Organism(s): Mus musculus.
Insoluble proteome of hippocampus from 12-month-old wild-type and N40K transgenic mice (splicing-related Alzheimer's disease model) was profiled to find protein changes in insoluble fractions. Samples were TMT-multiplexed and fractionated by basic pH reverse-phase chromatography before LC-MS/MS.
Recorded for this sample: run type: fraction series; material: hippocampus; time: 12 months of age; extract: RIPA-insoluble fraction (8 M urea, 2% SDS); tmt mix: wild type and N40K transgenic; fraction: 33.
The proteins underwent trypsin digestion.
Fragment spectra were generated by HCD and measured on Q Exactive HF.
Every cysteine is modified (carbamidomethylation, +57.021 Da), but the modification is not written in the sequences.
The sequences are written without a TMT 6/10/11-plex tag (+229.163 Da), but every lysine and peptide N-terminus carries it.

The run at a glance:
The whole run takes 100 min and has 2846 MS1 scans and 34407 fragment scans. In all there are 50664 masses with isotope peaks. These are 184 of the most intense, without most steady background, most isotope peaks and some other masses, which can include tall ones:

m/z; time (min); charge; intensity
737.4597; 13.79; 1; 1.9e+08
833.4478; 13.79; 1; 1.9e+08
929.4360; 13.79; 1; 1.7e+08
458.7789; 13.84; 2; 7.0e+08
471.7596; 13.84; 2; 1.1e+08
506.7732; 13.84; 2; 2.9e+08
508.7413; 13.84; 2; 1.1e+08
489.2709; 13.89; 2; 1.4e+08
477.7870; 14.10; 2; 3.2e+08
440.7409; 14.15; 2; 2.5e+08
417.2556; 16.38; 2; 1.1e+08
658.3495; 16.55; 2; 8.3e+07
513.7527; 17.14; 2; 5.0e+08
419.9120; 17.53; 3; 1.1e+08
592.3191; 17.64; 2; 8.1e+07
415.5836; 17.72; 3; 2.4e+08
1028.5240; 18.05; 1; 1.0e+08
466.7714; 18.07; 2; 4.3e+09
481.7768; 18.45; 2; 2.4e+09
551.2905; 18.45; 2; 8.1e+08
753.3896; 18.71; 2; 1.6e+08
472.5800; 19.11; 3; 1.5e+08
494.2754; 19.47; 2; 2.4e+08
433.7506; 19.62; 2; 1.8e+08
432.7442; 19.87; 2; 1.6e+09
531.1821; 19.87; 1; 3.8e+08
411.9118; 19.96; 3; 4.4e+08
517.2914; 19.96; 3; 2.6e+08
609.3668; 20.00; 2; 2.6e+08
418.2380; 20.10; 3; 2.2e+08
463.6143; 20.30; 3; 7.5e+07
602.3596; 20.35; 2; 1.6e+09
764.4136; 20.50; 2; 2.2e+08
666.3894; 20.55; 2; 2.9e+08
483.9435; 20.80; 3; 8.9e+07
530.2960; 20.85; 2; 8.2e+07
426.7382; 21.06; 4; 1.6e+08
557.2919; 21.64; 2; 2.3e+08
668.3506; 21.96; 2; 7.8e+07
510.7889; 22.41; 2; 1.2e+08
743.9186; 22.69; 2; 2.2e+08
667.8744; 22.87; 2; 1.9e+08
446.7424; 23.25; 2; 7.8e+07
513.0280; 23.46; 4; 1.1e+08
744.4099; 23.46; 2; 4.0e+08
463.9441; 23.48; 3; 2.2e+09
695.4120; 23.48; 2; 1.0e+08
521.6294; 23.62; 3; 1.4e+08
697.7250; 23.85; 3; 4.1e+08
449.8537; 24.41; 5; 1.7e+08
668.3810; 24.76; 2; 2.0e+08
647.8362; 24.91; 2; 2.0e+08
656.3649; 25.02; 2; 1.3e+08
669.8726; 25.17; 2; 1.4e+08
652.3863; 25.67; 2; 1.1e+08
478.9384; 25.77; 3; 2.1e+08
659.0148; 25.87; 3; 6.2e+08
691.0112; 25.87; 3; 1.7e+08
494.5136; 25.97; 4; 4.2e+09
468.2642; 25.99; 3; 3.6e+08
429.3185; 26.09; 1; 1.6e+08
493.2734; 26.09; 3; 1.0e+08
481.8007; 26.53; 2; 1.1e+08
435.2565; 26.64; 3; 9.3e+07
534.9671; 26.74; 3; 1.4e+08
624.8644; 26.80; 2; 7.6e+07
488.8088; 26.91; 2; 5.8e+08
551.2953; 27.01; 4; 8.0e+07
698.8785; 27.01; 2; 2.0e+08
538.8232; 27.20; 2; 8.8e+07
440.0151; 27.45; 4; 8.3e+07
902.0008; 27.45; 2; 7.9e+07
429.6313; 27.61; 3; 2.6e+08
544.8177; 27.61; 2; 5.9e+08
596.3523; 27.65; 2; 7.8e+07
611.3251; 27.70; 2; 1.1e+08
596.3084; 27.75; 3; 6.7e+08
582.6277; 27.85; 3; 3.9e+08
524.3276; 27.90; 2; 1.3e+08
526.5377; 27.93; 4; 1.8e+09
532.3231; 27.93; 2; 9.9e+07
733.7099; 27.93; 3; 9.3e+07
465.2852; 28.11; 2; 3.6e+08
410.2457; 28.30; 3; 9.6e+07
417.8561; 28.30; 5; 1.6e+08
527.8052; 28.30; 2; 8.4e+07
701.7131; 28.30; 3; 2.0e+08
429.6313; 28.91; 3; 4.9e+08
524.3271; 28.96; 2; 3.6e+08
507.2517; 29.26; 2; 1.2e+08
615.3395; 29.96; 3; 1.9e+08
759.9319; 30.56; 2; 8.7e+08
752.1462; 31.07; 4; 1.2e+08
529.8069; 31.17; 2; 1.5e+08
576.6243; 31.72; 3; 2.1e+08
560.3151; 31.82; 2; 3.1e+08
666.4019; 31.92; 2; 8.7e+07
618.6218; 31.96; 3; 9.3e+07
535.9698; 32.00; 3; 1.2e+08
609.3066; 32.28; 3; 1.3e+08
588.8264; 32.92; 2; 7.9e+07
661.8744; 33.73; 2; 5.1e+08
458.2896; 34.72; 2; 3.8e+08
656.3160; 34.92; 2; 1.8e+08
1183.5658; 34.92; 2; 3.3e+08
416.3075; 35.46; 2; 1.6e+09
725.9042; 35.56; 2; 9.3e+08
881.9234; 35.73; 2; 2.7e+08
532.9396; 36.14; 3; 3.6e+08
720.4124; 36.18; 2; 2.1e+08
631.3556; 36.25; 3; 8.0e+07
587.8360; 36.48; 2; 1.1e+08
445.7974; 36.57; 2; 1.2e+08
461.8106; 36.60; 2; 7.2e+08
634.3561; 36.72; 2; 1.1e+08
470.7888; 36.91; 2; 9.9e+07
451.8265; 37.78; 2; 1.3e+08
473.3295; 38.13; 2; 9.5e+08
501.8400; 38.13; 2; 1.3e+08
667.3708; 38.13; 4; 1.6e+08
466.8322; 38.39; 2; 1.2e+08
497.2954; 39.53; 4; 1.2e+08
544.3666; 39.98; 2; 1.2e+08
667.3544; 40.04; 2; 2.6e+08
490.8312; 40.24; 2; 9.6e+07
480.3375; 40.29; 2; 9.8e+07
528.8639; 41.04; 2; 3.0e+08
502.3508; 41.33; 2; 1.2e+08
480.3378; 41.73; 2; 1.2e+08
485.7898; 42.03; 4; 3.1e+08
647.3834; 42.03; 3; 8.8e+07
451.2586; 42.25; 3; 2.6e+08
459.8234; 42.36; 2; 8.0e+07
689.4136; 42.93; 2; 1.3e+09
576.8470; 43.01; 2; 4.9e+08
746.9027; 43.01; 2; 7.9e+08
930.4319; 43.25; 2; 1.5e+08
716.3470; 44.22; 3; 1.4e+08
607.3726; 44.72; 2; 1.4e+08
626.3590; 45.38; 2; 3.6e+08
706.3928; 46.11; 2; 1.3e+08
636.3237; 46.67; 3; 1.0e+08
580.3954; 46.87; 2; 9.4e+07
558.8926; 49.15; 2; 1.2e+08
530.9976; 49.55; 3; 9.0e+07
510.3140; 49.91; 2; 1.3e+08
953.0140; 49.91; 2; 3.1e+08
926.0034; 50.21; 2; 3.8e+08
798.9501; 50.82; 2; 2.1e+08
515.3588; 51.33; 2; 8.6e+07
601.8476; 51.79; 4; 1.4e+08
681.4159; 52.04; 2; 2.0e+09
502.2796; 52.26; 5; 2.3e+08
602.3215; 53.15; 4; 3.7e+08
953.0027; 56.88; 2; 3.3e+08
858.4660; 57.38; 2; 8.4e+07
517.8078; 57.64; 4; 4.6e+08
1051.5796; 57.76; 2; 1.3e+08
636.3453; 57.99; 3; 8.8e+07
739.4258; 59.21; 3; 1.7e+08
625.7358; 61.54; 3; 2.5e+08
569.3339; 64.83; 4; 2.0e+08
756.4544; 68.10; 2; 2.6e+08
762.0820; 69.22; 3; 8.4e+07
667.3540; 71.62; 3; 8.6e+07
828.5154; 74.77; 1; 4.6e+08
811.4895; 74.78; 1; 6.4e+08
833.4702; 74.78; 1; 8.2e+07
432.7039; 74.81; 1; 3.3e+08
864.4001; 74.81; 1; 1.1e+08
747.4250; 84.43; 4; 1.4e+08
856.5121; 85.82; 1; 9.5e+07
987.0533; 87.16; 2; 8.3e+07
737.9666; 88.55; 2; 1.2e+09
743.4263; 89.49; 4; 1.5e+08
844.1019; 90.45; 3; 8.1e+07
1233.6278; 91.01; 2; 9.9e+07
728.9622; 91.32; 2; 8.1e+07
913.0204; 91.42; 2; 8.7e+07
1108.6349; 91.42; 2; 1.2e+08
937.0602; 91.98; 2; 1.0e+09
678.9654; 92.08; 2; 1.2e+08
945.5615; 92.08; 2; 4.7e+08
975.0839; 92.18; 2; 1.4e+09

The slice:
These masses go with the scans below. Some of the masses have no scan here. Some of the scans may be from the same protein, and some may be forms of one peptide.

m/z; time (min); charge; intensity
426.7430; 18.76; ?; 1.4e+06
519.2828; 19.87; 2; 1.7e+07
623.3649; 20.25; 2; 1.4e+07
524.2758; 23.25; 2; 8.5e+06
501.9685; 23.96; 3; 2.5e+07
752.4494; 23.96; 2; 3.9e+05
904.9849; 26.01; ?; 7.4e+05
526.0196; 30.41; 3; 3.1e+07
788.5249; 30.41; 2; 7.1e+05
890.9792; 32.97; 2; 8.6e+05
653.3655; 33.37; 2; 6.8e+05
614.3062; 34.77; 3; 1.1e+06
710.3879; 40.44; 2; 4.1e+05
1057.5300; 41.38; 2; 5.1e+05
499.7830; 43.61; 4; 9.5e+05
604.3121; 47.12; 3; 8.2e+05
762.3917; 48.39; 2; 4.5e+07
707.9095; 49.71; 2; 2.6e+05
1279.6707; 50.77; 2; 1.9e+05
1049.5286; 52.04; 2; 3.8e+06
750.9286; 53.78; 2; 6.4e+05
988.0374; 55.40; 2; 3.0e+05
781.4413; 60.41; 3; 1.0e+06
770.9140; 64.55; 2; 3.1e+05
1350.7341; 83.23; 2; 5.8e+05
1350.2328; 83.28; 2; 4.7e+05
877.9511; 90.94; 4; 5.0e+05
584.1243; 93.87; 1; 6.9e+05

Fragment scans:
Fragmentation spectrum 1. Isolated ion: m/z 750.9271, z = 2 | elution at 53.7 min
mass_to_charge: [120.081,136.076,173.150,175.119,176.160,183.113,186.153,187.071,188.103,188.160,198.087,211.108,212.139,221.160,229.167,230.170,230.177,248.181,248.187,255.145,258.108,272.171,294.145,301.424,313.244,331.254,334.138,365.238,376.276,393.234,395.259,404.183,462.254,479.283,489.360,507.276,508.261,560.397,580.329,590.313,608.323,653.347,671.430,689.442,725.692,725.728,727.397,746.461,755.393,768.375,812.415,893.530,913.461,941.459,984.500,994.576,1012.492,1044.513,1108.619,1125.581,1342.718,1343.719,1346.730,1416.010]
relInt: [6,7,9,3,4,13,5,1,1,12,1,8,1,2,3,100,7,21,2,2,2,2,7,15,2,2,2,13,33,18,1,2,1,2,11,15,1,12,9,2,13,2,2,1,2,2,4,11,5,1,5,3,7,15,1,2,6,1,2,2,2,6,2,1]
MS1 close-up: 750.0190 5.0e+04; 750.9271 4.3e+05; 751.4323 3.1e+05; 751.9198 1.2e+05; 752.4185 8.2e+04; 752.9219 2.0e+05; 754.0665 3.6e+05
Putative peptide: YNTFGEALK
How sure: 0.99
Could also be: none close
Protein: Carbonic anhydrase 3 (Ca3, P16015)
Peak annotations: 120.081 is imm(F); 136.076 is imm(Y); 187.071 is int. GE; 230.170 is tag ion; 258.108 is int. GEA; 334.138 is int. FGE; 365.238 is a1; 376.276 is y1; 393.234 is b1; 479.283 is a2; 489.360 is y2; 507.276 is b2; 560.397 is y3; 580.329 is a3; 590.313 is b3-H2O; 608.323 is b3; 671.430 is y4-H2O; 689.442 is y4; 727.397 is a4; 746.461 is y5; 755.393 is b4; 812.415 is b5; 893.530 is y6; 913.461 is a6; 941.459 is b6; 984.500 is a7; 994.576 is y7; 1012.492 is b7; 1108.619 is y8; 1125.581 is b8

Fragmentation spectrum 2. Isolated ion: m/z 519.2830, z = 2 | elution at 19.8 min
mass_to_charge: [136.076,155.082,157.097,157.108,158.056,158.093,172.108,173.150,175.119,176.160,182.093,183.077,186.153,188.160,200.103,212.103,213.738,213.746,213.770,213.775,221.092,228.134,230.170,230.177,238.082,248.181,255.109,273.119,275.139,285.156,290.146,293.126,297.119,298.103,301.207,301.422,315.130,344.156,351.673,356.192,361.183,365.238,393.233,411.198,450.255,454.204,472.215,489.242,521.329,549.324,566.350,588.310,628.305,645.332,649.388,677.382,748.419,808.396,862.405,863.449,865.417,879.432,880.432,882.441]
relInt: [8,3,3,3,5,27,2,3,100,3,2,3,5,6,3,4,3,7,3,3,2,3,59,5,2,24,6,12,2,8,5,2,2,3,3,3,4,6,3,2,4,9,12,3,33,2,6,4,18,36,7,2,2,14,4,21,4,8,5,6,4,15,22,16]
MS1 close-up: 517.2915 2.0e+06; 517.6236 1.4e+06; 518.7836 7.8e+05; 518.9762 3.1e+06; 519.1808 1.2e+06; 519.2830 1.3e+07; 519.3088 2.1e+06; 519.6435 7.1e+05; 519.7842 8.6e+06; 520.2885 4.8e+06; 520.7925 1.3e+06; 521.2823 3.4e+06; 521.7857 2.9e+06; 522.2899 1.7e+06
Putative peptide: YGVQADR
How sure: 0.99
Could also be: none close
Protein: Src substrate cortactin (Cttn, Q60598)
Peak annotations: 136.076 is imm(Y); 157.097 is int. GV; 157.108 is y1-H2O; 158.093 is y1-NH3; 172.108 is int. QA-CO; 175.119 is y1; 200.103 is int. QA; 228.134 is int. VQ; 230.170 is tag ion; 273.119 is y2-NH3; 285.156 is int. GVQ; 290.146 is y2; 315.130 is int. QAD; 344.156 is y3-NH3; 356.192 is int. GVQA; 361.183 is y3; 365.238 is a1; 393.233 is b1; 450.255 is b2; 472.215 is y4-NH3; 489.242 is y4; 521.329 is a3; 549.324 is b3; 588.310 is y5; 628.305 is y6-NH3; 645.332 is y6; 649.388 is a4; 677.382 is b4; 748.419 is b5; 863.449 is b6

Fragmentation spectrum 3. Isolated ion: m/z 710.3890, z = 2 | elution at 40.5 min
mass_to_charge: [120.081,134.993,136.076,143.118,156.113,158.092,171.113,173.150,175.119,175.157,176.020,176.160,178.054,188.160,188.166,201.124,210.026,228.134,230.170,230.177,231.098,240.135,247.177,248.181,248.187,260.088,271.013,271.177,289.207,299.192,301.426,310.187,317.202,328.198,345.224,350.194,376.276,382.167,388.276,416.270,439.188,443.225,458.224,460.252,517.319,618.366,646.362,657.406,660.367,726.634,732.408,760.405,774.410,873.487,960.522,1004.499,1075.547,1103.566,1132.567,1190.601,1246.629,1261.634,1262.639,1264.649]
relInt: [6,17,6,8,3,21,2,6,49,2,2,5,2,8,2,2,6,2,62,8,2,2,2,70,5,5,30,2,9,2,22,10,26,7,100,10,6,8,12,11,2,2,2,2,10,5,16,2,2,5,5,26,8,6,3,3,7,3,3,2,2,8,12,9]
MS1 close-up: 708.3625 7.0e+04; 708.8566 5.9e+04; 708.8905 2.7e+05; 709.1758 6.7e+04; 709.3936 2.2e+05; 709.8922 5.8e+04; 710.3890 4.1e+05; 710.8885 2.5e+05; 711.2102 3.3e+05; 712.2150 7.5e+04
Putative peptide: SVTENLSDGLR
How sure: 0.99
Could also be: none close
Protein: ATP-binding cassette sub-family B member 10, mitochondrial (Abcb10, Q9JI39)
Peak annotations: 143.118 is int. GL-CO; 158.092 is y1-NH3; 171.113 is int. GL; 175.119 is y1; 201.124 is int. VT; 228.134 is int. NL; 230.170 is tag ion; 231.098 is int. TE; 260.088 is int. SDG; 271.177 is y2-NH3; 289.207 is a1; 317.202 is b1; 328.198 is y3-NH3; 345.224 is y3; 388.276 is a2; 416.270 is b2; 443.225 is y4-NH3; 458.224 is int. TENL; 460.252 is y4; 517.319 is b3; 618.366 is a4; 646.362 is b4; 660.367 is y6; 732.408 is a5; 760.405 is b5; 774.410 is y7; 873.487 is b6; 960.522 is b7; 1004.499 is y9; 1075.547 is b8; 1103.566 is y10; 1132.567 is b9

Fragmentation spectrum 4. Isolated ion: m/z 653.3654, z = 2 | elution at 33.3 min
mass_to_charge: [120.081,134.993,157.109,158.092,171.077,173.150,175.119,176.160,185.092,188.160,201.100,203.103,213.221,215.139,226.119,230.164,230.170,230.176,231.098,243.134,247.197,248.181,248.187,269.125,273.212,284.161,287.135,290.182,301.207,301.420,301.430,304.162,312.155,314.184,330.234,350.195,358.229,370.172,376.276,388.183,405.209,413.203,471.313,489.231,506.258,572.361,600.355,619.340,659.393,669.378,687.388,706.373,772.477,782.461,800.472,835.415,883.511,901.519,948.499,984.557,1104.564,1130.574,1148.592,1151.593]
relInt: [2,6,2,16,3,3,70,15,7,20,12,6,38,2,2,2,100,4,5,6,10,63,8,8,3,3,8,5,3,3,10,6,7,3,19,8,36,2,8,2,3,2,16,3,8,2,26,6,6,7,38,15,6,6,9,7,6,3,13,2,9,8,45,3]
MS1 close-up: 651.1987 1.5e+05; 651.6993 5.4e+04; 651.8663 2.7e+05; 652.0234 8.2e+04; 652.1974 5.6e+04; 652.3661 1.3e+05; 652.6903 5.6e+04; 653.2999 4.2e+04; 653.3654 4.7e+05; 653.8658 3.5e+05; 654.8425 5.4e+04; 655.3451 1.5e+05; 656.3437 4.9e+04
Putative peptide: QLESITTER
How sure: 0.99
Could also be: none close
Peak annotations: 157.109 is y1-H2O; 158.092 is y1-NH3; 175.119 is y1; 185.092 is int. TT-H2O; 203.103 is int. TT; 215.139 is int. IT; 230.170 is tag ion; 231.098 is int. TE; 243.134 is int. LE; 287.135 is y2-NH3; 304.162 is y2; 330.234 is a1; 358.229 is b1; 388.183 is y3-NH3; 405.209 is y3; 471.313 is b2; 489.231 is y4-NH3; 506.258 is y4; 572.361 is a3; 600.355 is b3; 619.340 is y5; 659.393 is a4; 669.378 is b4-H2O; 687.388 is b4; 706.373 is y6; 772.477 is a5; 782.461 is b5-H2O; 800.472 is b5; 835.415 is y7; 883.511 is b6-H2O; 901.519 is b6; 948.499 is y8; 984.557 is b7-H2O

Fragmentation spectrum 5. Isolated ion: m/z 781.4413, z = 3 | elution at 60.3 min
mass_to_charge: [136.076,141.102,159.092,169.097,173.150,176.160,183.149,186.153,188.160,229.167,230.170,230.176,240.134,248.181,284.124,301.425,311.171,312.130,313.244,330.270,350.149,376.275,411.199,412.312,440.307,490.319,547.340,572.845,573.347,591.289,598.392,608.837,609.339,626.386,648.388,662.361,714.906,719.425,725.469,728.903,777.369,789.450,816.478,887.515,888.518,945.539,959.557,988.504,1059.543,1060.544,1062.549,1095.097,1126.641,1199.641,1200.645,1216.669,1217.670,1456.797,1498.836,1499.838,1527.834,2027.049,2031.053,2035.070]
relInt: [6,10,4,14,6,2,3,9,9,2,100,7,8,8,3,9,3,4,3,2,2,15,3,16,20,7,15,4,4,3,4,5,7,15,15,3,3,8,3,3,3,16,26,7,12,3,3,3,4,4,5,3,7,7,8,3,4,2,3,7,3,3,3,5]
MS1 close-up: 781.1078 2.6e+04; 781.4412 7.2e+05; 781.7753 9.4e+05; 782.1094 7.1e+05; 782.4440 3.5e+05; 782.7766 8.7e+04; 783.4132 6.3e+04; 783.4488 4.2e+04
Putative peptide: PIWYVGRDPAAAPATGNK
How sure: 0.99
Could also be: none close
Protein: 2-oxoglutarate dehydrogenase-like, mitochondrial (Ogdhl, E9Q7L0)
Peak annotations: 136.076 is imm(Y); 141.102 is int. PA-CO; 159.092 is imm(W); 169.097 is int. PA; 230.170 is tag ion; 240.134 is int. PAA; 284.124 is int. DPA; 311.171 is int. PAAA; 350.149 is int. WY; 376.275 is y1; 412.312 is a2; 440.307 is b2; 490.319 is y2; 547.340 is y3; 598.392 is a3; 608.837 is b8++; 609.339 is b8++ M+1; 626.386 is b3; 648.388 is y4; 719.425 is y5; 789.450 is b4; 816.478 is y6; 887.515 is y7; 888.518 is b5; 945.539 is b6; 1126.641 is y10; 1199.641 is b8-NH3; 1200.645 is b8-NH3 M+1; 1216.669 is b8; 1217.670 is b8 M+1

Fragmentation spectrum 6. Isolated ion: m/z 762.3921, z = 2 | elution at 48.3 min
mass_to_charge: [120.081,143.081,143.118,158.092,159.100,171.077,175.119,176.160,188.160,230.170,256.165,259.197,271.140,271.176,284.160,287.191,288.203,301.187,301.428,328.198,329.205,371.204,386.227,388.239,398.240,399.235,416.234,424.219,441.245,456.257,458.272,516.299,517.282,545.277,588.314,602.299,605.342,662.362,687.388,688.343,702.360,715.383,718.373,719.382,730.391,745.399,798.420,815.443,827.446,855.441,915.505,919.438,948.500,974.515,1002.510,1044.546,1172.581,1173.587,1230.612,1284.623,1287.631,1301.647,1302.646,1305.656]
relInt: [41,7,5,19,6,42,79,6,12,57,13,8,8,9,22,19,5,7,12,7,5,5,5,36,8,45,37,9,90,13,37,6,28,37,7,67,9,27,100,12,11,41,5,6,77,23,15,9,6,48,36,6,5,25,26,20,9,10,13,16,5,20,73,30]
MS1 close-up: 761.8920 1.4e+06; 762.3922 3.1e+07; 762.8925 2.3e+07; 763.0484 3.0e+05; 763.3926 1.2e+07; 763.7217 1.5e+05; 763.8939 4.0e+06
Putative peptide: GEEGIM(ox)GFP(ox)GIR
How sure: 0.75
Could also be: none close
Protein: Collagen alpha-2(IV) chain (Col4a2, P08122), if the peptide is right
Peak annotations: 120.081 is imm(F); 143.081 is int. P(ox)G-CO; 158.092 is y1-NH3; 171.077 is int. P(ox)G; 175.119 is y1; 230.170 is tag ion; 259.197 is a1; 271.176 is y2-NH3; 284.160 is int. P(ox)GI; 287.191 is b1; 288.203 is y2; 328.198 is y3-NH3; 388.239 is a2; 416.234 is b2; 441.245 is y4-NH3; 458.272 is y4; 517.282 is a3; 545.277 is b3; 588.314 is y5-NH3; 602.299 is b4; 605.342 is y5; 662.362 is y6; 687.388 is a5; 715.383 is b5; 730.391 is precursor-CH4SO++; 745.399 is y7-CH4SO; 798.420 is b6-CH4SO; 855.441 is b7-CH4SO; 915.505 is y9-CH4SO; 919.438 is b7; 1002.510 is b8-CH4SO; 1044.546 is y10-CH4SO; 1172.581 is b10-CH4SO; 1173.587 is y11-CH4SO

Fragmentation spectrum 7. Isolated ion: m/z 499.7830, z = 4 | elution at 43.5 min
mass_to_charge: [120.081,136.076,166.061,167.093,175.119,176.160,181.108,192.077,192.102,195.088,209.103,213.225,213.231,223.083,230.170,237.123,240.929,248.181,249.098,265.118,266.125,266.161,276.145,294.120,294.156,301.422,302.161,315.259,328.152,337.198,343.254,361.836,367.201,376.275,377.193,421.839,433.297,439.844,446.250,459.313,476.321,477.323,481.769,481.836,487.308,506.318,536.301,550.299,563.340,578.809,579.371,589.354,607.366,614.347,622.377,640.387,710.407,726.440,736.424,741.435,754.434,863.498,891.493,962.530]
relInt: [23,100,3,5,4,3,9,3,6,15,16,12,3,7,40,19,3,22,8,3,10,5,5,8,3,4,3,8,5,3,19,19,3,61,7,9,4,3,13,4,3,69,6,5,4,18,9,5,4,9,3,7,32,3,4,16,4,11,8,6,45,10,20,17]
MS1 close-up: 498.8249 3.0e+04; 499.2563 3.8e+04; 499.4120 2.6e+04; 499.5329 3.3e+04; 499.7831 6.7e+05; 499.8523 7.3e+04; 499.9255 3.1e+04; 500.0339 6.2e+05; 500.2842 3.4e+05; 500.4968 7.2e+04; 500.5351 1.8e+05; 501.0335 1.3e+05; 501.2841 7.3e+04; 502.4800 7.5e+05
Putative peptide: IYTFHAHGVTYTK
How sure: 0.99
Could also be: none close
Protein: Ceruloplasmin (Cp, Q61147)
Peak annotations: 120.081 is imm(F); 136.076 is imm(Y); 167.093 is int. HG-CO; 181.108 is int. HA-CO; 195.088 is int. HG; 209.103 is int. HA; 230.170 is tag ion; 237.123 is int. YT-CO; 265.118 is int. YT; 266.125 is int. AHG; 294.156 is int. HGV; 315.259 is a1; 343.254 is b1; 367.201 is b7+++; 376.275 is y1; 446.250 is b5++; 459.313 is y2-H2O; 477.323 is y2; 481.769 is b6++; 506.318 is b2; 550.299 is b7++; 578.809 is b8++; 579.371 is a3; 589.354 is b3-H2O; 607.366 is b3; 622.377 is y3-H2O; 640.387 is y3; 726.440 is a4; 736.424 is b4-H2O; 741.435 is y4; 754.434 is b4; 863.498 is a5; 891.493 is b5; 962.530 is b6

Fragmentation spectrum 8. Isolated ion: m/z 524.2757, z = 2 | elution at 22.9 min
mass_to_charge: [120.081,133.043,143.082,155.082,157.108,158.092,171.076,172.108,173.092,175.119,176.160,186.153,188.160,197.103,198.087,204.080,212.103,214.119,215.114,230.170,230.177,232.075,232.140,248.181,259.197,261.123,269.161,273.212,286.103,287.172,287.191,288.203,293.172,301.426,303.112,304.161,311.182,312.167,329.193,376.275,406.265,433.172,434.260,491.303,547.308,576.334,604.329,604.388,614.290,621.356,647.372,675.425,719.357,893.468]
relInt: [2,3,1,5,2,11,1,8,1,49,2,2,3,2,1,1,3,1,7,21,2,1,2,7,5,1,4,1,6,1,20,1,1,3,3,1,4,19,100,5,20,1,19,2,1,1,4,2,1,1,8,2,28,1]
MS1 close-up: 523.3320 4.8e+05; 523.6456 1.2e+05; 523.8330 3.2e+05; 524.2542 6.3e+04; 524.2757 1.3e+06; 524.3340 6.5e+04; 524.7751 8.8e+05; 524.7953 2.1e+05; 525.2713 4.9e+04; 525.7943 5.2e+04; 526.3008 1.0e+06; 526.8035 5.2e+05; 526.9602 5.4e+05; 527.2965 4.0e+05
Putative peptide: GFP(ox)GDPGR
How sure: 0.90
Could also be: none close
Protein: Collagen alpha-2(IV) chain (Col4a2, P08122)
Peak annotations: 120.081 is imm(F); 143.082 is int. P(ox)G-CO; 155.082 is int. PG; 157.108 is y1-H2O; 158.092 is y1-NH3; 171.076 is int. P(ox)G; 175.119 is y1; 215.114 is y2-NH3; 230.170 is tag ion; 232.140 is y2; 259.197 is a1; 261.123 is int. FP(ox); 286.103 is int. P(ox)GD; 287.191 is b1; 311.182 is y3-H2O; 312.167 is y3-NH3; 329.193 is y3; 406.265 is a2; 433.172 is int. FP(ox)GD; 434.260 is b2; 547.308 is b3; 576.334 is a4; 604.329 is b4; 614.290 is y6; 719.357 is b5

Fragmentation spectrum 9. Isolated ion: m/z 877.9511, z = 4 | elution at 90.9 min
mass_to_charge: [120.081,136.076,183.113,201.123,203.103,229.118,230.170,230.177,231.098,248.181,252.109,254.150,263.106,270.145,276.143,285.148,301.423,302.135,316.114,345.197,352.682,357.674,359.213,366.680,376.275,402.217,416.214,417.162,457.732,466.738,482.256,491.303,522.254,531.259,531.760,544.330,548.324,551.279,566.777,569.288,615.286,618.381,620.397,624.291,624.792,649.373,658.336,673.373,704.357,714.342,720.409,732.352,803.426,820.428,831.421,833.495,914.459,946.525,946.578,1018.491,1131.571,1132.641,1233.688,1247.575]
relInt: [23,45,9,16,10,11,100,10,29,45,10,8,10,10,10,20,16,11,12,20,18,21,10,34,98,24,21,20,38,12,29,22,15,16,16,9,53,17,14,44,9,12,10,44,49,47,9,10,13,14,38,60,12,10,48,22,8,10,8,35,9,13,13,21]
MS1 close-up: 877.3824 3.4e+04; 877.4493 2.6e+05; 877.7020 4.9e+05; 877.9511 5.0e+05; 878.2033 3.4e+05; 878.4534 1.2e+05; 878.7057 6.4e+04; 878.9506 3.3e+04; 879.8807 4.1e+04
Putative peptide: DHSYVTEADVISTVEFNHTGELLATGDK at M+2
How sure: 0.95
Could also be: none close
Protein: Serine/threonine-protein phosphatase 2A 55 kDa regulatory subunit B gamma isoform (Ppp2r2c, Q8BG02)
Peak annotations: 120.081 is imm(F); 136.076 is imm(Y); 183.113 is int. VT-H2O; 201.123 is int. VT; 203.103 is int. TE-CO; 229.118 is int. VE; 230.170 is tag ion; 231.098 is int. TE; 252.109 is int. NH; 276.143 is b3-H2O++; 285.148 is b3++; 302.135 is int. TEA; 316.114 is int. EAD; 345.197 is b1; 357.674 is b4-H2O++; 366.680 is b4++; 376.275 is y1; 416.214 is b5++; 417.162 is int. TEAD; 457.732 is b6-H2O++; 466.738 is b6++; 482.256 is b2; 491.303 is y2; 522.254 is b7-H2O++; 531.259 is b7++; 531.760 is b7++ M+1; 548.324 is y3; 551.279 is b3-H2O; 566.777 is b8++; 569.288 is b3; 615.286 is b9-H2O++; 624.291 is b9++; 624.792 is b9++ M+1; 649.373 is y4; 704.357 is a4; 714.342 is b4-H2O; 720.409 is y5; 732.352 is b4; 803.426 is a5; 831.421 is b5; 833.495 is y6; 914.459 is b6-H2O; 946.578 is y7; 1132.641 is y9; 1233.688 is y10; 1247.575 is b9

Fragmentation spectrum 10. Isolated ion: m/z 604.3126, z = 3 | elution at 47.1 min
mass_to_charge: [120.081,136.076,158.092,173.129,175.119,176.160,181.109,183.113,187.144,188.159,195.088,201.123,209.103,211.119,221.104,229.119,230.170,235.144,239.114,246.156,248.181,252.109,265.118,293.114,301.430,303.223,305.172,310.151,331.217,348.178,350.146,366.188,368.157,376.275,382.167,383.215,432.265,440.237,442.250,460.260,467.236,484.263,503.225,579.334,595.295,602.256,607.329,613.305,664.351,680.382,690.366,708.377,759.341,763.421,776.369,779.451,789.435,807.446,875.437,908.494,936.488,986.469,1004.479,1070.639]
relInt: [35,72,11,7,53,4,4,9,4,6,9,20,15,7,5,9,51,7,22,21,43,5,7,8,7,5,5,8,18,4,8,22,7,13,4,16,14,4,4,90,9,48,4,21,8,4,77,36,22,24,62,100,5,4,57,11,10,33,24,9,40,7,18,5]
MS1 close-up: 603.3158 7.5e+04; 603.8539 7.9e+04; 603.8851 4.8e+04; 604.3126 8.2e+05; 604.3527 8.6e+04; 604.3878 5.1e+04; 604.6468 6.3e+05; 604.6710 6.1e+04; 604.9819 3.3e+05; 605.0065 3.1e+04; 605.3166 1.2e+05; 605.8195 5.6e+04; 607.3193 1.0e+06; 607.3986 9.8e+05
Putative peptide: TEFTVEVYETHAR
How sure: 0.99
Could also be: none close
Protein: Leukocyte receptor cluster member 8 homolog (Leng8, Q8CBY3)
Peak annotations: 120.081 is imm(F); 136.076 is imm(Y); 158.092 is y1-NH3; 173.129 is int. TV-CO; 175.119 is y1; 181.109 is int. HA-CO; 183.113 is int. TV-H2O; 201.123 is int. TV; 209.103 is int. HA; 211.119 is int. TH-CO; 221.104 is int. TH-H2O; 229.119 is int. VE; 230.170 is tag ion; 239.114 is int. TH; 246.156 is y2; 265.118 is int. YE-CO; 293.114 is int. YE; 303.223 is a1; 310.151 is int. THA; 331.217 is b1; 350.146 is int. ETH-H2O; 366.188 is y3-NH3; 368.157 is int. ETH; 383.215 is y3; 432.265 is a2; 442.250 is b2-H2O; 460.260 is b2; 467.236 is y4-NH3; 484.263 is y4; 579.334 is a3; 595.295 is y5-H2O; 607.329 is b3; 613.305 is y5; 680.382 is a4; 690.366 is b4-H2O; 708.377 is b4; 759.341 is y6-NH3; 776.369 is y6; 779.451 is a5; 789.435 is b5-H2O; 807.446 is b5; 875.437 is y7; 908.494 is a6; 936.488 is b6; 986.469 is y8-H2O; 1004.479 is y8

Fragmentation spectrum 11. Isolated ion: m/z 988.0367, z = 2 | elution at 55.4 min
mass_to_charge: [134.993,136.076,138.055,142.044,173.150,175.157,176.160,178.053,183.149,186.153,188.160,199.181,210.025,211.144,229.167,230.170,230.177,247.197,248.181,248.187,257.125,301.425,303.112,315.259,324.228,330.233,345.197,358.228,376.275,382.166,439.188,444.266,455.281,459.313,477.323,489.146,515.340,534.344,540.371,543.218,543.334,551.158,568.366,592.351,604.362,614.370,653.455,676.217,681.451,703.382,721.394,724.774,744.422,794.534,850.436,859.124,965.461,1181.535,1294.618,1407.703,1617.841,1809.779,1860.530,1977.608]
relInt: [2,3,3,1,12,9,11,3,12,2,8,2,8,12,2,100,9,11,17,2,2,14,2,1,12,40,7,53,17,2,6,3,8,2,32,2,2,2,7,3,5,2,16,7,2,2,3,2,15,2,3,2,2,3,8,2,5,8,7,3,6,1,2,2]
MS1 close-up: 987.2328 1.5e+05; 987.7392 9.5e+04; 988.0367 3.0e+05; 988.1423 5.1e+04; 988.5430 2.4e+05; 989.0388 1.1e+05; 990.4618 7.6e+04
Putative peptide: QPLLLSEDEEDTK
How sure: 0.99
Could also be: none close
Protein: Eukaryotic translation initiation factor 3 subunit C (Eif3c, Q8R1B4)
Peak annotations: 183.149 is int. PL-CO; 211.144 is int. PL; 230.170 is tag ion; 324.228 is int. PLL; 330.233 is a1; 358.228 is b1; 376.275 is y1; 455.281 is b2; 459.313 is y2-H2O; 477.323 is y2; 489.146 is int. DEED; 540.371 is a3; 568.366 is b3; 592.351 is y3; 653.455 is a4; 681.451 is b4; 703.382 is y4-H2O; 721.394 is y4; 794.534 is b5; 850.436 is y5; 965.461 is y6; 1181.535 is y8; 1294.618 is y9; 1407.703 is y10; 1617.841 is y12

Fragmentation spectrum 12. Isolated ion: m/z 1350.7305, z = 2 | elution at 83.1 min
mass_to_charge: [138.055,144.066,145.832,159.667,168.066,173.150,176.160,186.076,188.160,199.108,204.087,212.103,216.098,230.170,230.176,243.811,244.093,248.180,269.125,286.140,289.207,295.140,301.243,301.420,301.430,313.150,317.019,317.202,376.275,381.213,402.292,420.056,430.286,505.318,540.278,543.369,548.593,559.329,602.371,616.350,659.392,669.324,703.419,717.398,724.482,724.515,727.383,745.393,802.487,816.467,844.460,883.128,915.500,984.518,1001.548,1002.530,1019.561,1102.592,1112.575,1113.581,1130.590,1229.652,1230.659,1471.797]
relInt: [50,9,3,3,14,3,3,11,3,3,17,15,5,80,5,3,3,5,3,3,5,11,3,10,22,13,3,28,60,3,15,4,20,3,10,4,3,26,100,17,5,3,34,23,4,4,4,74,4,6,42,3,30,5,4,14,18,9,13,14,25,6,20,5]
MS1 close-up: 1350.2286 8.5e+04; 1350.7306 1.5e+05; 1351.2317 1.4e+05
Putative peptide: SLEGEVASQVPNTLNEVTPEK at M+1
How sure: 0.35
Could also be: SLEGEVASQVPN(deam)TLNEVTPEK (0.35); SLEGEVASQVPNTLN(deam)EVTPEK (0.30)
Protein: Reticulon-3 (Rtn3, Q9ES97)
Peak annotations (top candidate): 199.108 is int. TP; 212.103 is int. PN; 216.098 is int. SQ; 230.170 is tag ion; 244.093 is int. NE; 286.140 is int. GEV; 289.207 is a1; 295.140 is int. PNT-H2O; 313.150 is int. PNT; 317.202 is b1; 376.275 is y1; 402.292 is a2; 430.286 is b2; 505.318 is y2; 540.278 is int. PNTLN; 559.329 is b3; 602.371 is y3; 616.350 is b4; 669.324 is int. PNTLNE; 703.419 is y4; 717.398 is a5; 727.383 is b5-H2O; 745.393 is b5; 802.487 is y5; 816.467 is a6; 844.460 is b6; 915.500 is b7; 984.518 is b8-H2O; 1002.530 is b8; 1102.592 is a9; 1112.575 is b9-H2O; 1113.581 is b9-H2O M+1; 1130.590 is b9; 1229.652 is b10; 1230.659 is b10 M+1

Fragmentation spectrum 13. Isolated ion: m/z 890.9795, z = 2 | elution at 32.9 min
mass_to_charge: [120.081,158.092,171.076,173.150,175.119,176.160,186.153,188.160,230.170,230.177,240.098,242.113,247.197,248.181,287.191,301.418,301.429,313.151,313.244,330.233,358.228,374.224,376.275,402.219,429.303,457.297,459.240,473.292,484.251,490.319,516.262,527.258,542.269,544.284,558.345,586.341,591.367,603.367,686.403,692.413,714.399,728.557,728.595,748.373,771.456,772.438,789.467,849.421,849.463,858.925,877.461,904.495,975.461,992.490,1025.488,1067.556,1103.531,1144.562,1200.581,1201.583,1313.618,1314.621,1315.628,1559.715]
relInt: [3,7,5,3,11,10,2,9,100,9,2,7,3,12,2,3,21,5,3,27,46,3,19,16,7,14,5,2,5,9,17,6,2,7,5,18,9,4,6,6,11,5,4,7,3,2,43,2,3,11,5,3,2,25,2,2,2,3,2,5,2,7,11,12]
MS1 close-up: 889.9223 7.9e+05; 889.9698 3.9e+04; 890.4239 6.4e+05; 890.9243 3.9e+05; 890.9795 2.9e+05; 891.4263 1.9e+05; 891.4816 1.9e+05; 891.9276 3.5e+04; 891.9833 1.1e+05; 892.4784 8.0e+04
Putative peptide: QVEQYDPTTNK
How sure: 0.99
Could also be: none close
Protein: Ectoderm-neural cortex protein 1 (Enc1, O35709)
Peak annotations: 230.170 is tag ion; 330.233 is a1; 358.228 is b1; 376.275 is y1; 429.303 is a2; 457.297 is b2; 473.292 is y2-NH3; 490.319 is y2; 558.345 is a3; 586.341 is b3; 591.367 is y3; 686.403 is a4; 692.413 is y4; 714.399 is b4; 771.456 is y5-H2O; 772.438 is y5-NH3; 789.467 is y5; 849.463 is a5; 877.461 is b5; 904.495 is y6; 975.461 is b6-NH3; 992.490 is b6; 1067.556 is y7

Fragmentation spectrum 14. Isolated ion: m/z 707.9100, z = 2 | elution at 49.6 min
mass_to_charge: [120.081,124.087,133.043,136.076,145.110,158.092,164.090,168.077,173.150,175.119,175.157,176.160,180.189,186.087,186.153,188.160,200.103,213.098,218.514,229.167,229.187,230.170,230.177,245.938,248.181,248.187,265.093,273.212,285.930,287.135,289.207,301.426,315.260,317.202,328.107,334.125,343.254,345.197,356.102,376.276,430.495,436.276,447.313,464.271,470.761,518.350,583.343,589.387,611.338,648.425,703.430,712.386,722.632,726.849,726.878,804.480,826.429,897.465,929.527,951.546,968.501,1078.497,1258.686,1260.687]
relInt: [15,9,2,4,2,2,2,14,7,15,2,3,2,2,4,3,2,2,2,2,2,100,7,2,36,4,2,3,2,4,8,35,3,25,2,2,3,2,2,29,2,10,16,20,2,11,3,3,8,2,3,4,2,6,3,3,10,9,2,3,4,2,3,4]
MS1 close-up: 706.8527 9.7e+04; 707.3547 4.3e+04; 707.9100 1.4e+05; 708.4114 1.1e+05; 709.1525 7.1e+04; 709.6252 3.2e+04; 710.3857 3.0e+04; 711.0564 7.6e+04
Putative peptide: SFFTNAAAK
How sure: 0.99
Could also be: none close
Protein: Enhancer trap locus 4 (Etl4, E9QAU4)
Peak annotations: 120.081 is imm(F); 230.170 is tag ion; 287.135 is int. TNA; 289.207 is a1; 317.202 is b1; 376.276 is y1; 436.276 is a2; 447.313 is y2; 464.271 is b2; 518.350 is y3; 583.343 is a3; 589.387 is y4; 611.338 is b3; 703.430 is y5; 712.386 is b4; 804.480 is y6; 826.429 is b5; 897.465 is b6; 951.546 is y7; 968.501 is b7

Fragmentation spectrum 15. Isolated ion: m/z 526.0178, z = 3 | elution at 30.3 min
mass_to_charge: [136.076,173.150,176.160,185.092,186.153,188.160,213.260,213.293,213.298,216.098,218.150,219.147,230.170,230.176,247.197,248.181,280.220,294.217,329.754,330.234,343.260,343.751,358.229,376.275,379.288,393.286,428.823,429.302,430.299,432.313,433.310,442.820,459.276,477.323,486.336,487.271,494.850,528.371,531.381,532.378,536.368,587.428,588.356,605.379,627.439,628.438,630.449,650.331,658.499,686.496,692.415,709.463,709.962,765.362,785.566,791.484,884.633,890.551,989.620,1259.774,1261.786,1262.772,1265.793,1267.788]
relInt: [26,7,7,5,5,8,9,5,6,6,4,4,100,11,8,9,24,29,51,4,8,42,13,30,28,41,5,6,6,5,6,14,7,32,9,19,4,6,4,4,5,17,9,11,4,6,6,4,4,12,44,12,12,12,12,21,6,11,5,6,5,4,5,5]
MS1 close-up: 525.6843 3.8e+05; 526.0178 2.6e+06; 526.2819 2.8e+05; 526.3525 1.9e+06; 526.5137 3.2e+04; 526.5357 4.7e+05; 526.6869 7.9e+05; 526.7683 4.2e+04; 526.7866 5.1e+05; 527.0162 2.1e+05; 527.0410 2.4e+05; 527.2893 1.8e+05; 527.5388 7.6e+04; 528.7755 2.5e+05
Putative peptide: KVVVSQTK
How sure: 0.99
Could also be: none close
Protein: Nucleolin (Ncl, P09405)
Peak annotations: 216.098 is int. SQ; 230.170 is tag ion; 294.217 is b1++; 343.751 is b2++; 376.275 is y1; 393.286 is b3++; 442.820 is b4++; 477.323 is y2; 486.336 is b5++; 587.428 is b1; 588.356 is y3-NH3; 605.379 is y3; 658.499 is a2; 686.496 is b2; 692.415 is y4; 785.566 is b3; 791.484 is y5; 884.633 is b4; 890.551 is y6; 989.620 is y7

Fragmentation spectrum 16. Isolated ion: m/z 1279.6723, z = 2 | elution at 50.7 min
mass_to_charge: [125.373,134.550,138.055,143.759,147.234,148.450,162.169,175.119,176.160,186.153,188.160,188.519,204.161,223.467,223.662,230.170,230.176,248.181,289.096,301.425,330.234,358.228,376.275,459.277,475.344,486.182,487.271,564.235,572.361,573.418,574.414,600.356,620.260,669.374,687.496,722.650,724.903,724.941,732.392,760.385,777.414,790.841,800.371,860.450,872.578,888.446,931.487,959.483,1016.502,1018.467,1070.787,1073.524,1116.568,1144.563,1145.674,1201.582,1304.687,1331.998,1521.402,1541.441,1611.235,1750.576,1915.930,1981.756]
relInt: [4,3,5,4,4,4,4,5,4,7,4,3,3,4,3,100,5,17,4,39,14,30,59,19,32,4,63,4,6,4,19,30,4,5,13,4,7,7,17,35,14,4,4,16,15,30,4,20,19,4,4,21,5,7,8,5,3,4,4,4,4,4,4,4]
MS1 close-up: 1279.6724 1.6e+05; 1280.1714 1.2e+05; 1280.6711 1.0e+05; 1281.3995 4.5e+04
Putative peptide: QELCQAGGAGPDGTDGQLVVK
How sure: 0.99
Could also be: none close
Protein: Retinol dehydrogenase 14 (Rdh14, Q9ERI6)
Peak annotations: 230.170 is tag ion; 289.096 is int. CQ; 330.234 is a1; 358.228 is b1; 376.275 is y1; 459.277 is a2; 475.344 is y2; 486.182 is int. PDGTD; 487.271 is b2; 572.361 is a3; 574.414 is y3; 600.356 is b3; 687.496 is y4; 732.392 is a4; 760.385 is b4; 860.450 is a5; 872.578 is y6; 888.446 is b5; 931.487 is a6; 959.483 is b6; 1016.502 is b7; 1073.524 is b8; 1116.568 is a9; 1144.563 is b9; 1145.674 is y9; 1201.582 is b10

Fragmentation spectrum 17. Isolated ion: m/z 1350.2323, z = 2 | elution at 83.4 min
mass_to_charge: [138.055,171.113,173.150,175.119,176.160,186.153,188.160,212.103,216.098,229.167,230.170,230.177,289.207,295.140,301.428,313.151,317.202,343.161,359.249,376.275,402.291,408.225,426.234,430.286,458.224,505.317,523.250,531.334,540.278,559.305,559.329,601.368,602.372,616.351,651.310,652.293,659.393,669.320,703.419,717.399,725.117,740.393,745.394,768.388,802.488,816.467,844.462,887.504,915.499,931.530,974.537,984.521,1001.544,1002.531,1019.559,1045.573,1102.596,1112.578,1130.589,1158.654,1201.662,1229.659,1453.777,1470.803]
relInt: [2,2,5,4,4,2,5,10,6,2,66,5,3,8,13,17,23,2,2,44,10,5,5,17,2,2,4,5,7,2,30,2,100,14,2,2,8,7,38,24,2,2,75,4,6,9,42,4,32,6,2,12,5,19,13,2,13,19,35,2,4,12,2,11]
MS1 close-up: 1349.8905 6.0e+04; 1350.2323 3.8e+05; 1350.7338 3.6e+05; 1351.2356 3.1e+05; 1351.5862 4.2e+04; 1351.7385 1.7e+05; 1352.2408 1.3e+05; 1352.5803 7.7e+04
Putative peptide: SLEGEVASQVPNTLNEVTPEK
How sure: 0.99
Could also be: none close
Protein: Reticulon-3 (Rtn3, Q9ES97)
Peak annotations: 171.113 is int. VA; 212.103 is int. PN; 216.098 is int. SQ; 230.170 is tag ion; 289.207 is a1; 295.140 is int. PNT-H2O; 313.151 is int. PNT; 317.202 is b1; 343.161 is int. NEV; 359.249 is y1-NH3; 376.275 is y1; 402.291 is a2; 426.234 is int. PNTL; 430.286 is b2; 458.224 is int. TLNE; 505.317 is y2; 531.334 is a3; 540.278 is int. PNTLN; 559.329 is b3; 602.372 is y3; 616.351 is b4; 669.320 is int. PNTLNE; 703.419 is y4; 717.399 is a5; 745.394 is b5; 802.488 is y5; 816.467 is a6; 844.462 is b6; 887.504 is a7; 915.499 is b7; 931.530 is y6; 974.537 is a8; 984.521 is b8-H2O; 1002.531 is b8; 1045.573 is y7; 1102.596 is a9; 1112.578 is b9-H2O; 1130.589 is b9; 1158.654 is y8; 1201.662 is a10; 1229.659 is b10; 1453.777 is y11-NH3; 1470.803 is y11

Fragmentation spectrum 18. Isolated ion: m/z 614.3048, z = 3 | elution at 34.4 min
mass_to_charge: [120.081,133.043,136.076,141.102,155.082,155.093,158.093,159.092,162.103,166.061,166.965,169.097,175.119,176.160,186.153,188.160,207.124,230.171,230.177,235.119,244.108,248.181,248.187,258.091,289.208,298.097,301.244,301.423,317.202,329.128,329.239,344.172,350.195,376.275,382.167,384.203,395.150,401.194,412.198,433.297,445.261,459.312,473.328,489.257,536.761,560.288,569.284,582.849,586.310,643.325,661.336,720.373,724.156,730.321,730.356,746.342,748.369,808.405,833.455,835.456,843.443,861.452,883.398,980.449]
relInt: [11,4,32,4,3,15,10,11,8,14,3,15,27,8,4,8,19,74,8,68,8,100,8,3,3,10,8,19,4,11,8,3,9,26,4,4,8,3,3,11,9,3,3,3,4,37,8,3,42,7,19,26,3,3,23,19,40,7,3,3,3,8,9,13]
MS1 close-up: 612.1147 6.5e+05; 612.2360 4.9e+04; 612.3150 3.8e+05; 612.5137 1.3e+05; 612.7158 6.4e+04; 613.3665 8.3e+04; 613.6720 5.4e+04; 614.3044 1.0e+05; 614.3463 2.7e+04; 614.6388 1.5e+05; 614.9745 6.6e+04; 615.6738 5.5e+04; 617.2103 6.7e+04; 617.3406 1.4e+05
Putative peptide: SQDTSIPHCPAGWR
How sure: 0.99
Could also be: none close
Protein: Collagen alpha-2(IV) chain (Col4a2, P08122)
Peak annotations: 133.043 is imm(C(cam)); 158.093 is y1-NH3; 159.092 is imm(W); 175.119 is y1; 230.171 is tag ion; 289.208 is a1; 317.202 is b1; 329.128 is int. CPA; 344.172 is y2-NH3; 395.150 is int. PHC; 401.194 is y3-NH3; 412.198 is int. PAGW; 445.261 is b2; 489.257 is y4; 560.288 is b3; 569.284 is y5-NH3; 586.310 is y5; 643.325 is b4-H2O; 661.336 is b4; 720.373 is a5; 730.356 is b5-H2O; 746.342 is y6; 748.369 is b5; 833.455 is a6; 843.443 is b6-H2O; 861.452 is b6; 883.398 is y7; 980.449 is y8

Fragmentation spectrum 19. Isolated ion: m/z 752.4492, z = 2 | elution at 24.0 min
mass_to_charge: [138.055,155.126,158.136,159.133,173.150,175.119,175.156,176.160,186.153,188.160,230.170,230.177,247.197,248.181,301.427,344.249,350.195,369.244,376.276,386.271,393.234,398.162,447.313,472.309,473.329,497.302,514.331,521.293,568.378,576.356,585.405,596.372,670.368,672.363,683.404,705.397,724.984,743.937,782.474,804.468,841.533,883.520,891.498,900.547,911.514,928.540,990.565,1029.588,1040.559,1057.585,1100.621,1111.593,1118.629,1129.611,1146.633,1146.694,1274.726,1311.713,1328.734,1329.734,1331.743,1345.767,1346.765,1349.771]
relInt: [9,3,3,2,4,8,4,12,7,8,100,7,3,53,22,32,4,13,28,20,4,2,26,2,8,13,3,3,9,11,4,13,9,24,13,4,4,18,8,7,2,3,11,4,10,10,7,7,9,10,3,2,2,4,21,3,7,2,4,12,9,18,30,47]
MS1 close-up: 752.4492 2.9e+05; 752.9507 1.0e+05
Putative peptide: RQVSVEEAK
How sure: 0.99
Could also be: none close
Protein: Ras-related protein Ral-A (Rala, P63321)
Peak annotations: 230.170 is tag ion; 376.276 is y1; 386.271 is b1; 447.313 is y2; 497.302 is b2-NH3; 514.331 is b2; 576.356 is y3; 585.405 is a3; 596.372 is b3-NH3; 683.404 is b4-NH3; 705.397 is y4; 743.937 is precursor-NH3++; 782.474 is b5-NH3; 804.468 is y5; 891.498 is y6; 900.547 is a6; 911.514 is b6-NH3; 928.540 is b6; 990.565 is y7; 1029.588 is a7; 1040.559 is b7-NH3; 1057.585 is b7; 1100.621 is y8-H2O; 1111.593 is b8-NH3; 1118.629 is y8

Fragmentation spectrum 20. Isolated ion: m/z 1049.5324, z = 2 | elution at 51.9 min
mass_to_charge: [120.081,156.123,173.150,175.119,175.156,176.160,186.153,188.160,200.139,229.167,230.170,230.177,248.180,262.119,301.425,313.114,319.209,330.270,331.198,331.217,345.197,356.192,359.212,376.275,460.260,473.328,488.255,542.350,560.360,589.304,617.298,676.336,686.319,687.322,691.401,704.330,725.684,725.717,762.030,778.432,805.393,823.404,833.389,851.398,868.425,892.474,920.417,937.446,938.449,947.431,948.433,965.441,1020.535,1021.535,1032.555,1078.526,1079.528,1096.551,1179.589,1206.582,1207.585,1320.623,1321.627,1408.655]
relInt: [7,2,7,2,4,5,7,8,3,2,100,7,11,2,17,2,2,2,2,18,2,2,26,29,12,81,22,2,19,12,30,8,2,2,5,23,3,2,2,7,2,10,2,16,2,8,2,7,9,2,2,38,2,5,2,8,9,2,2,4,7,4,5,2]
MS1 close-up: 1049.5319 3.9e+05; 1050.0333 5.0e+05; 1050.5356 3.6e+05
Putative peptide: EEESFNIQNSMSPK
How sure: 0.99
Could also be: none close
Protein: Chondroitin sulfate proteoglycan 5 (Cspg5, Q71M36)
Peak annotations: 120.081 is imm(F); 230.170 is tag ion; 262.119 is int. FN; 331.217 is a1; 356.192 is int. NIQ; 359.212 is b1; 376.275 is y1; 460.260 is a2; 473.328 is y2; 488.255 is b2; 542.350 is y3-H2O; 560.360 is y3; 589.304 is a3; 617.298 is b3; 676.336 is a4; 686.319 is b4-H2O; 691.401 is y4; 704.330 is b4; 778.432 is y5; 823.404 is a5; 833.389 is b5-H2O; 851.398 is b5; 892.474 is y6; 937.446 is a6; 947.431 is b6-H2O; 965.441 is b6; 1020.535 is y7; 1078.526 is b7; 1079.528 is b7 M+1; 1206.582 is b8; 1320.623 is b9; 1321.627 is b9 M+1

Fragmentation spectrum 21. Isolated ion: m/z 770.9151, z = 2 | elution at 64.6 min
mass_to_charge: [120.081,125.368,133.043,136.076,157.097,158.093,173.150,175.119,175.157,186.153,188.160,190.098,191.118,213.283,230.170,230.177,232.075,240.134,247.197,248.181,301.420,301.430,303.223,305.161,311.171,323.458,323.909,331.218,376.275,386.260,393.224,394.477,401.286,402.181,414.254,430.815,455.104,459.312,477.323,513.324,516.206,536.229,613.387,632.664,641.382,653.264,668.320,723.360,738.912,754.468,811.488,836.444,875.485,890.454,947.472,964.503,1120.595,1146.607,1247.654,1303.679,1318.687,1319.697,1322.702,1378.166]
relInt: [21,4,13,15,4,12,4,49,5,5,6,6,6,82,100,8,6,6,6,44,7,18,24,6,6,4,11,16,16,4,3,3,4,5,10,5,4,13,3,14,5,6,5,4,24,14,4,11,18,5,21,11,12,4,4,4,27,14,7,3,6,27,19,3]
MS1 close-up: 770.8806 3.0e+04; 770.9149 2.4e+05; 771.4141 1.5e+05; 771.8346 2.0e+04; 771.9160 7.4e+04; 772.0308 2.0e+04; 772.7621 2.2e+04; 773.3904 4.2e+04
Putative peptide: TM(ox)VQLGICAFR
How sure: 0.99
Could also be: none close
Protein: Eukaryotic translation initiation factor 3 subunit C (Eif3c, Q8R1B4)
Peak annotations: 120.081 is imm(F); 133.043 is imm(C(cam)); 158.093 is y1-NH3; 175.119 is y1; 230.170 is tag ion; 303.223 is a1; 305.161 is y2-NH3; 331.218 is b1; 393.224 is y3; 402.181 is int. GICA; 414.254 is b2-CH4SO; 513.324 is b3-CH4SO; 536.229 is y4-NH3; 641.382 is b4-CH4SO; 723.360 is y6; 738.912 is precursor-CH4SO++; 754.468 is b5-CH4SO; 811.488 is b6-CH4SO; 836.444 is y7; 875.485 is b6; 947.472 is y8-NH3; 964.503 is y8; 1146.607 is y10-CH4SO

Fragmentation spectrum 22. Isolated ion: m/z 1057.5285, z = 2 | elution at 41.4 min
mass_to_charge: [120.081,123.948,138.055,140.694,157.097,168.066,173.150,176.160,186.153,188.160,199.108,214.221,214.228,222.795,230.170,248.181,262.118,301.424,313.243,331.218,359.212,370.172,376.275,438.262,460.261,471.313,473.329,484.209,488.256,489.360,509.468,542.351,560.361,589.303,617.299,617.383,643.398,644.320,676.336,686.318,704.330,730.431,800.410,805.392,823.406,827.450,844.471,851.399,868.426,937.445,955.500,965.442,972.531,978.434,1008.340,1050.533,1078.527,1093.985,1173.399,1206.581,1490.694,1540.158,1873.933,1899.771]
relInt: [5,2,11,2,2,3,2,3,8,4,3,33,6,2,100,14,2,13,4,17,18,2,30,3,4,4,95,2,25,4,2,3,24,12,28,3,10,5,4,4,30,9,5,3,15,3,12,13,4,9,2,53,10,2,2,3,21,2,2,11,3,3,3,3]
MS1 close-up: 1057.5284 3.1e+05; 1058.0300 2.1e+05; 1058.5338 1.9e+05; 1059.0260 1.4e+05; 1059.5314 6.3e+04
Relative to scan 20, this peptide measures about 15.99 Da heavier. The peaks in common include that scan's b4, b5, b6, b7, b8, y1, y2 and y3.
Putative peptide: EEESFNIQNSM(ox)SPK
How sure: 0.99
Could also be: none close
Protein: Chondroitin sulfate proteoglycan 5 (Cspg5, Q71M36)
Peak annotations: 120.081 is imm(F); 230.170 is tag ion; 262.118 is int. FN; 331.218 is a1; 359.212 is b1; 376.275 is y1; 460.261 is a2; 473.329 is y2; 488.256 is b2; 542.351 is y3-H2O; 560.361 is y3; 589.303 is a3; 617.299 is b3; 643.398 is y4-CH4SO; 676.336 is a4; 686.318 is b4-H2O; 704.330 is b4; 730.431 is y5-CH4SO; 805.392 is y12-NH3++; 823.406 is a5; 844.471 is y6-CH4SO; 851.399 is b5; 937.445 is a6; 965.442 is b6; 972.531 is y7-CH4SO; 1050.533 is a7; 1078.527 is b7; 1206.581 is b8; 1490.694 is b11-CH4SO

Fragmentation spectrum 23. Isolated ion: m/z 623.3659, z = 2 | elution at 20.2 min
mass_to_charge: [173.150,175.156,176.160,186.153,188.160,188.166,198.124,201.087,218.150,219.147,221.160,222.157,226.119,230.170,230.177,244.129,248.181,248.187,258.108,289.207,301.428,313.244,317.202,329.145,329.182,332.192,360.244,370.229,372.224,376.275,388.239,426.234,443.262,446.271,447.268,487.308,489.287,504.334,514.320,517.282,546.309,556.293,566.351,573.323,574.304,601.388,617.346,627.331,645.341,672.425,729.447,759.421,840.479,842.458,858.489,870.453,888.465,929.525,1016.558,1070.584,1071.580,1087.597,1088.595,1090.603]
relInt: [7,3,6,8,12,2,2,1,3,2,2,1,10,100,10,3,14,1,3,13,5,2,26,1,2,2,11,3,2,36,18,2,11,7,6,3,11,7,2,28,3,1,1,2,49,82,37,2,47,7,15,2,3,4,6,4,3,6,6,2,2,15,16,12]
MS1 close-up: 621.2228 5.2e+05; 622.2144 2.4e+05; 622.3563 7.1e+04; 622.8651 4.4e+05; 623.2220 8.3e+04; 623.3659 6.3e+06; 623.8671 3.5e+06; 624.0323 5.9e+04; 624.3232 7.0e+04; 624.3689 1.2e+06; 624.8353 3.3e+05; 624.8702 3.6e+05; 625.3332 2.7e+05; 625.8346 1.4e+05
Putative peptide: SAEGAPQK
How sure: 0.99
Could also be: none close
Protein: Phosphatidylinositol 5-phosphate 4-kinase type-2 gamma (Pip4k2c, Q91XU3)
Peak annotations: 198.124 is int. PQ-CO; 201.087 is int. AE; 226.119 is int. PQ; 230.170 is tag ion; 258.108 is int. AEG; 289.207 is a1; 317.202 is b1; 329.145 is int. AEGA; 360.244 is a2; 370.229 is b2-H2O; 376.275 is y1; 388.239 is b2; 487.308 is y2-NH3; 489.287 is a3; 504.334 is y2; 517.282 is b3; 546.309 is a4; 556.293 is b4-H2O; 574.304 is b4; 601.388 is y3; 617.346 is a5; 627.331 is b5-H2O; 645.341 is b5; 672.425 is y4; 729.447 is y5; 840.479 is y6-H2O; 842.458 is a7; 858.489 is y6; 870.453 is b7; 929.525 is y7

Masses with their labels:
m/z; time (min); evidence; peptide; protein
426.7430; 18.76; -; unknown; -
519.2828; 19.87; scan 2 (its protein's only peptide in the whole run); YGVQADR; Cttn (rests on one peptide)
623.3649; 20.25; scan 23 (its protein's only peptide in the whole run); SAEGAPQK; Pip4k2c (rests on one peptide)
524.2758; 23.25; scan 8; GFP(ox)GDPGR; Col4a2
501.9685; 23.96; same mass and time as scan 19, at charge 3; RQVSVEEAK; Rala
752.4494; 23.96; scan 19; RQVSVEEAK; Rala
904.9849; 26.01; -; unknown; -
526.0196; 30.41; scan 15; KVVVSQTK; Ncl
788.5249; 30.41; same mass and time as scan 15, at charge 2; KVVVSQTK; Ncl
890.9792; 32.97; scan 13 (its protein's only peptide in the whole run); QVEQYDPTTNK; Enc1 (rests on one peptide)
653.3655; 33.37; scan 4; QLESITTER; -
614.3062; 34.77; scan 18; SQDTSIPHCPAGWR; Col4a2
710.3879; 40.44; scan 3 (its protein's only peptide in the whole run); SVTENLSDGLR; Abcb10 (rests on one peptide)
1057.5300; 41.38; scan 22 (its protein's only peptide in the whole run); EEESFNIQNSM(ox)SPK; Cspg5 (rests on one peptide)
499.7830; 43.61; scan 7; IYTFHAHGVTYTK; Cp
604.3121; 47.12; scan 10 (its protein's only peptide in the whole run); TEFTVEVYETHAR; Leng8 (rests on one peptide)
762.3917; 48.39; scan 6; GEEGIM(ox)GFP(ox)GIR (uncertain); Col4a2, if the peptide is right
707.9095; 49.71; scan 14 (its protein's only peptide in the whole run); SFFTNAAAK; Etl4 (rests on one peptide)
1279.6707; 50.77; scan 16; QELCQAGGAGPDGTDGQLVVK; Rdh14
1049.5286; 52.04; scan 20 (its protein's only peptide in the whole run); EEESFNIQNSMSPK; Cspg5 (rests on one peptide)
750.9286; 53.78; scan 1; YNTFGEALK; Ca3
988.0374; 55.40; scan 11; QPLLLSEDEEDTK; Eif3c
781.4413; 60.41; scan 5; PIWYVGRDPAAAPATGNK; Ogdhl
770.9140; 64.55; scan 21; TM(ox)VQLGICAFR; Eif3c
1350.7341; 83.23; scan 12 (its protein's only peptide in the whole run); SLEGEVASQVPNTLNEVTPEK at M+1 (uncertain); Rtn3 (rests on one peptide)
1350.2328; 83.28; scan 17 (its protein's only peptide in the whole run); SLEGEVASQVPNTLNEVTPEK; Rtn3 (rests on one peptide)
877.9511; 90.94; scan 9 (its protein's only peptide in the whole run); DHSYVTEADVISTVEFNHTGELLATGDK at M+2; Ppp2r2c (rests on one peptide)
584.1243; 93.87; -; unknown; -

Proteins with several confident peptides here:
- Scans 8 and 18: 2 peptides of Collagen alpha-2(IV) chain (Col4a2, P08122). These scans cover residues 715-722 and 1599-1612 of its 1707 residues. Scan 6 may belong here too.
- Scans 11 and 21: 2 peptides of Eukaryotic translation initiation factor 3 subunit C (Eif3c, Q8R1B4). These scans cover residues 34-46 and 610-620 of its 911 residues.